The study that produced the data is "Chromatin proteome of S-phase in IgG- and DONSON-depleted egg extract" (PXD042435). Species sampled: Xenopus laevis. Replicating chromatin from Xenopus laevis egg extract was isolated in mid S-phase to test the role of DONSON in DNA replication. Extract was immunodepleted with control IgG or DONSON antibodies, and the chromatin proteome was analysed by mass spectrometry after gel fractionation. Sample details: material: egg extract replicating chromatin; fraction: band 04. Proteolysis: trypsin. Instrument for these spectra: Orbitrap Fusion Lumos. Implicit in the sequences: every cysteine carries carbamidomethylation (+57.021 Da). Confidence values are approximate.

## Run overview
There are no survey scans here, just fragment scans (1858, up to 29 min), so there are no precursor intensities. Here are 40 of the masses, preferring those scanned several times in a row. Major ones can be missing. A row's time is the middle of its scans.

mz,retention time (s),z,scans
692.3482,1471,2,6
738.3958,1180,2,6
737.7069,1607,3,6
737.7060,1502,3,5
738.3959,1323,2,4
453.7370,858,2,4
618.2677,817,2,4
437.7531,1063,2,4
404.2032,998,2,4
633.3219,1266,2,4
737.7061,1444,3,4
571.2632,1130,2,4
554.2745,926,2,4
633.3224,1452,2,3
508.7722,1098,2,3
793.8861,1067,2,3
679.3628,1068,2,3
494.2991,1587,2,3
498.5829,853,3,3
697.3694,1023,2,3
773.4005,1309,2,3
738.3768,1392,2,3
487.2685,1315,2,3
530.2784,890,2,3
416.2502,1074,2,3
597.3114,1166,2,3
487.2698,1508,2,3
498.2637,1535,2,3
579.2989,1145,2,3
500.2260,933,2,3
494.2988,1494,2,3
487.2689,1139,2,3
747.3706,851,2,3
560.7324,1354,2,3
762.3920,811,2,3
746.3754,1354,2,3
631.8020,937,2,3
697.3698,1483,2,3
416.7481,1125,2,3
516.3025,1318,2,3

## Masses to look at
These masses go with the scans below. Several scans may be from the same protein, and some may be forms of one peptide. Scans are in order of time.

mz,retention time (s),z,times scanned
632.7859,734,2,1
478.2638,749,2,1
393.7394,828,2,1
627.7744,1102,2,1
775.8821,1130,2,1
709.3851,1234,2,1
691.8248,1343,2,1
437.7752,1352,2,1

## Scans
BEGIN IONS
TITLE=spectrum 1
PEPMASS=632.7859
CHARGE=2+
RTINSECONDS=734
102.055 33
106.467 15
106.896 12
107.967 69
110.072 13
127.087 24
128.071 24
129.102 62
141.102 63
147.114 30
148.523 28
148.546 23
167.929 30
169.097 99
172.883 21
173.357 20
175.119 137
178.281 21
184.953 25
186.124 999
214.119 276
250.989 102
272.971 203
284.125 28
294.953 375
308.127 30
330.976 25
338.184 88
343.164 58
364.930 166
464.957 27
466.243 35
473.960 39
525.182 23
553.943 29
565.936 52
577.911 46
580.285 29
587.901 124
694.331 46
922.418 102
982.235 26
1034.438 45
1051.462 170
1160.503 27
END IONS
Labelled peaks:
* 102.055 = immonium E
* 175.119 = y1
* 186.124 = a2
* 214.119 = b2
* 338.184 = y2
* 343.164 = b3
* 466.243 = y3
* 580.285 = y4
* 694.331 = y5
* 922.418 = y7
* 1034.438 = y8-NH3
* 1051.462 = y8
Peptide candidates:
* NVENNNNQYR [near certain]
Source protein: Supervillin isoform X1 (LOC108719847, A0A8J1L1B5)

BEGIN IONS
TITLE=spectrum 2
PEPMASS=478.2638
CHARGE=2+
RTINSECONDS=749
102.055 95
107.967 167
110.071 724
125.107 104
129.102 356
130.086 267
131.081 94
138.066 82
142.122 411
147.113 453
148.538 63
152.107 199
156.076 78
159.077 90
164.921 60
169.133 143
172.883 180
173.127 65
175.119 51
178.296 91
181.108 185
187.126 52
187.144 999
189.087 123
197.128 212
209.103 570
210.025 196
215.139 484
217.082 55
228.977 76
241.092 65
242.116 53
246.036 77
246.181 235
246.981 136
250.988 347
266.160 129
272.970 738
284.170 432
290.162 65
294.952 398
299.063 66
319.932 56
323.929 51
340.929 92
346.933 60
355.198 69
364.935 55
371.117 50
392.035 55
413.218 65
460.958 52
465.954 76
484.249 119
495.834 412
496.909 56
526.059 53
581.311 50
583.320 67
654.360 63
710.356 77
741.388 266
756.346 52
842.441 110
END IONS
Labelled peaks:
* 102.055 = immonium E
* 110.071 = immonium H
* 129.102 = y1-H2O
* 130.086 = y1-NH3
* 147.113 = y1
* 187.144 = a2
* 197.128 = b2-H2O
* 215.139 = b2
* 266.160 = y2-H2O
* 284.170 = y2
* 355.198 = b4-H2O
* 413.218 = y3
* 484.249 = y4
* 583.320 = y5
* 654.360 = y6
* 741.388 = y7
* 842.441 = y8
Peptide candidates:
* LTSAVAEHK [near certain]
Source protein: Supervillin isoform X1 (LOC108719847, A0A8J1L1B5)

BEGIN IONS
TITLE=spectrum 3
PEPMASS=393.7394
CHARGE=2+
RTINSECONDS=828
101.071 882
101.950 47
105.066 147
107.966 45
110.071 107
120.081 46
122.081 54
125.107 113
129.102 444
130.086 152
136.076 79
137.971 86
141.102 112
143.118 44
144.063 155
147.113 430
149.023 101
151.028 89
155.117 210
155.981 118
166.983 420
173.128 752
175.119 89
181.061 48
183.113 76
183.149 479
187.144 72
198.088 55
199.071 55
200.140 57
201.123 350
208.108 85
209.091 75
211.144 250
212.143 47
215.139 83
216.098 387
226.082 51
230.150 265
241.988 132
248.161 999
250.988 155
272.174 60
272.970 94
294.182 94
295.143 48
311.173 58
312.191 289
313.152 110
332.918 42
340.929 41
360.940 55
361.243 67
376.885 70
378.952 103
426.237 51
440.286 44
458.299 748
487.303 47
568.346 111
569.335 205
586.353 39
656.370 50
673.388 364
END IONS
Labelled peaks:
* 101.071 = immonium Q
* 129.102 = y1-H2O
* 130.086 = y1-NH3
* 147.113 = y1
* 173.128 = a2
* 183.113 = b2-H2O
* 183.149 = int. PI-CO
* 187.144 = int. IT-CO
* 198.088 = int. SQ-H2O
* 201.123 = b2
* 211.144 = int. PI
* 215.139 = int. IT
* 216.098 = int. SQ
* 230.150 = y2-H2O
* 248.161 = y2
* 294.182 = int. PIT-H2O
* 311.173 = b3-H2O
* 312.191 = int. PIT
* 313.152 = int. SQP
* 361.243 = y3
* 426.237 = b4
* 440.286 = y4-H2O
* 458.299 = y4
* 568.346 = y5-H2O
* 569.335 = y5-NH3
* 586.353 = y5
* 656.370 = y6-NH3
* 673.388 = y6
Peptide candidates:
* LSQPITK [toss-up]
* ISQPLTK [toss-up]
Source protein: Supervillin isoform X1 (LOC108719847, A0A8J1L1B5)

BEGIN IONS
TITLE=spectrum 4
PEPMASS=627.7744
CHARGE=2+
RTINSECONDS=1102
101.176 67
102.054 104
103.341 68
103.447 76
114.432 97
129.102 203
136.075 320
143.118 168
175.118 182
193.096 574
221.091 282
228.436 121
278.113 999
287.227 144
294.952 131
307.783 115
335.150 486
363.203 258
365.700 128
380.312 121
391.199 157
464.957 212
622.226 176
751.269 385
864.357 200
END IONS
Labelled peaks:
* 102.054 = immonium E
* 136.075 = immonium Y
* 175.118 = y1
* 193.096 = a2
* 221.091 = b2
* 278.113 = b3
* 335.150 = y2
* 363.203 = a4
* 391.199 = b4
* 622.226 = y5
* 751.269 = y6
* 864.357 = y7
Peptide candidates:
* GYGLIEGDDCR [near certain]
Source protein: Supervillin isoform X1 (LOC108719847, A0A8J1L1B5)

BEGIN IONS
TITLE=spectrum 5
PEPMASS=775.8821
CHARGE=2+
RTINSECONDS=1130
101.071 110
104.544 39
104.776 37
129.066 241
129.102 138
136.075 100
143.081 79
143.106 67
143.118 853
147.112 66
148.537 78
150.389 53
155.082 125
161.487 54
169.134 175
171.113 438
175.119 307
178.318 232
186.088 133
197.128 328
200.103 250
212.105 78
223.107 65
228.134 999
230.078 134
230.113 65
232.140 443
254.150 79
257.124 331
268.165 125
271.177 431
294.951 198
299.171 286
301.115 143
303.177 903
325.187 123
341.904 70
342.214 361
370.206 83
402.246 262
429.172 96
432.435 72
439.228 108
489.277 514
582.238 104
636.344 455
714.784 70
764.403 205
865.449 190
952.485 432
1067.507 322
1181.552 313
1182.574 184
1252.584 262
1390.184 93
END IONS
Labelled peaks:
* 101.071 = immonium Q
* 129.066 = int. GA
* 143.081 = int. AA
* 143.118 = a2
* 171.113 = b2
* 175.119 = y1
* 186.088 = int. AN
* 200.103 = int. GAA
* 228.134 = b3
* 230.078 = int. ND
* 230.113 = int. TQ
* 232.140 = y2
* 257.124 = int. AAN
* 271.177 = a4
* 299.171 = b4
* 301.115 = int. AND
* 303.177 = y3
* 342.214 = a5
* 370.206 = b5
* 402.246 = y4
* 489.277 = y5
* 636.344 = y6
* 764.403 = y7
* 865.449 = y8
* 952.485 = y9
* 1067.507 = y10
* 1181.552 = y11
* 1252.584 = y12
Peptide candidates:
* GIGAANDSTQFSVAGR [near certain]
Source protein: Supervillin isoform X1 (LOC108719847, A0A8J1L1B5)

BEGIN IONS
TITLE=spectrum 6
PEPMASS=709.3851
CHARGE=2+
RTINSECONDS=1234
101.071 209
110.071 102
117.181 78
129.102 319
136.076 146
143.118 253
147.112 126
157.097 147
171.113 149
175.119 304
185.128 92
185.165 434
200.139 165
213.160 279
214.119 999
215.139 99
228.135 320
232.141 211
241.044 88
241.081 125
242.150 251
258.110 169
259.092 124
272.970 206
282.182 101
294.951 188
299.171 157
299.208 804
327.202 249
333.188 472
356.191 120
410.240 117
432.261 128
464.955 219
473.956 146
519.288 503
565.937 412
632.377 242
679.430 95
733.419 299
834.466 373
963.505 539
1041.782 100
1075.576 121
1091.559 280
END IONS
Labelled peaks:
* 101.071 = immonium Q
* 129.102 = a2
* 143.118 = int. GL-CO
* 157.097 = b2
* 171.113 = int. GL
* 175.119 = y1
* 214.119 = b3
* 215.139 = int. TL
* 228.135 = int. GGL
* 232.141 = y2
* 242.150 = int. LQ
* 258.110 = int. QE
* 299.171 = int. GLQ
* 299.208 = a4
* 327.202 = b4
* 333.188 = y3
* 356.191 = int. GGLQ
* 432.261 = y4
* 519.288 = y5
* 632.377 = y6
* 733.419 = y7
* 834.466 = y8
* 963.505 = y9
* 1091.559 = y10
Peptide candidates:
* VGGLQETTLSVTGR [near certain]
Source protein: a variant or close relative of Supervillin isoform X1 (LOC108719847, A0A8J1L1B5)

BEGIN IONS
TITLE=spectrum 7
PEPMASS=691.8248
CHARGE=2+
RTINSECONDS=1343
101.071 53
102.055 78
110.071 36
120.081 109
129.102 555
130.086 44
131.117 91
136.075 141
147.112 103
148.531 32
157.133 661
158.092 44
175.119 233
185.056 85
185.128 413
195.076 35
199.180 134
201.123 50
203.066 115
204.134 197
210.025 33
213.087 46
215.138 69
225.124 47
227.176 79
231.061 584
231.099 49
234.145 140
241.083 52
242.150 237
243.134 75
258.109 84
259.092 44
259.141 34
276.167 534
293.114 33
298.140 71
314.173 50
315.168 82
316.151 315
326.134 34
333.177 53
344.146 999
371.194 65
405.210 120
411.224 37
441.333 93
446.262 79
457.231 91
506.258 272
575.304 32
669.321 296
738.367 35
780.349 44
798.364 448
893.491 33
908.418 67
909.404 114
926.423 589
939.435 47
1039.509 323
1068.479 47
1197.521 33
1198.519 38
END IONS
Labelled peaks:
* 101.071 = immonium Q
* 102.055 = immonium E
* 136.075 = immonium Y
* 158.092 = y1-NH3
* 175.119 = y1
* 199.180 = int. IL-CO
* 203.066 = a2
* 213.087 = int. TE-H2O
* 227.176 = int. IL
* 231.061 = b2
* 231.099 = int. TE
* 242.150 = int. LQ
* 258.109 = int. QE
* 259.141 = y2-NH3
* 276.167 = y2
* 293.114 = int. EY
* 316.151 = a3
* 326.134 = b3-H2O
* 344.146 = b3
* 371.194 = int. LQE
* 405.210 = y3
* 457.231 = b4
* 506.258 = y4
* 669.321 = y5
* 780.349 = y6-H2O
* 798.364 = y6
* 908.418 = y7-H2O
* 909.404 = y7-NH3
* 926.423 = y7
* 1039.509 = y8
Peptide candidates:
* DDILQEYTETR [near certain]
Source protein: Supervillin isoform X1 (LOC108719847, A0A8J1L1B5)

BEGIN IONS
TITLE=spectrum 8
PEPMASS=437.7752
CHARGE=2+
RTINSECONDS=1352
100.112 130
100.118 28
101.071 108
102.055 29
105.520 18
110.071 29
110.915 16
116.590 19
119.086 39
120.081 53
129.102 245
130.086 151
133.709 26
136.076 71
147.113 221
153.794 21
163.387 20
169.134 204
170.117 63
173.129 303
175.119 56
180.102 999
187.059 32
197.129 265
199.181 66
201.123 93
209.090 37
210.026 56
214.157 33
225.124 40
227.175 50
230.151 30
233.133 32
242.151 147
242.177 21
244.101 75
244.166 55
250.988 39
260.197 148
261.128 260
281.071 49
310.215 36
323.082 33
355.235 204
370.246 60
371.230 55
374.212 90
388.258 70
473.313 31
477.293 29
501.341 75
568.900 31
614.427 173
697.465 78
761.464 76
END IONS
Labelled peaks:
* 101.071 = immonium Q
* 129.102 = y1-H2O
* 130.086 = y1-NH3
* 147.113 = y1
* 197.129 = b2-CH4SO
* 233.133 = a2
* 260.197 = y2
* 261.128 = b2
* 310.215 = b3-CH4SO
* 355.235 = int. LIQ
* 370.246 = y3-H2O
* 371.230 = y3-NH3
* 374.212 = b3
* 388.258 = y3
* 501.341 = y4
* 614.427 = y5
* 697.465 = y6-CH4SO
* 761.464 = y6
Peptide candidates:
* LM[Oxidation]LIQIK [very likely]
* LM[Oxidation]LLQIK [long shot]
Source protein: Supervillin isoform X1 (LOC108719847, A0A8J1L1B5)

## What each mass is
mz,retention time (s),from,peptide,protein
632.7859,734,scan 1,NVENNNNQYR,Supervillin isoform X1 (A0A8J1L1B5)
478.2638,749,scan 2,LTSAVAEHK,Supervillin isoform X1 (A0A8J1L1B5)
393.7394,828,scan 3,LSQPITK (I or L uncertain),Supervillin isoform X1 (A0A8J1L1B5)
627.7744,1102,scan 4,GYGLIEGDDCR,Supervillin isoform X1 (A0A8J1L1B5)
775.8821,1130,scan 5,GIGAANDSTQFSVAGR,Supervillin isoform X1 (A0A8J1L1B5)
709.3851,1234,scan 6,VGGLQETTLSVTGR,a variant or close relative of Supervillin isoform X1 (A0A8J1L1B5)
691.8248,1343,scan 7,DDILQEYTETR,Supervillin isoform X1 (A0A8J1L1B5)
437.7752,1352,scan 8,LM[Oxidation]LIQIK,Supervillin isoform X1 (A0A8J1L1B5)

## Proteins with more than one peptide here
- Scans 1, 2, 3, 4, 5, 6, 7 and 8: 8 peptides of Supervillin isoform X1 (LOC108719847, A0A8J1L1B5) or of its close relatives.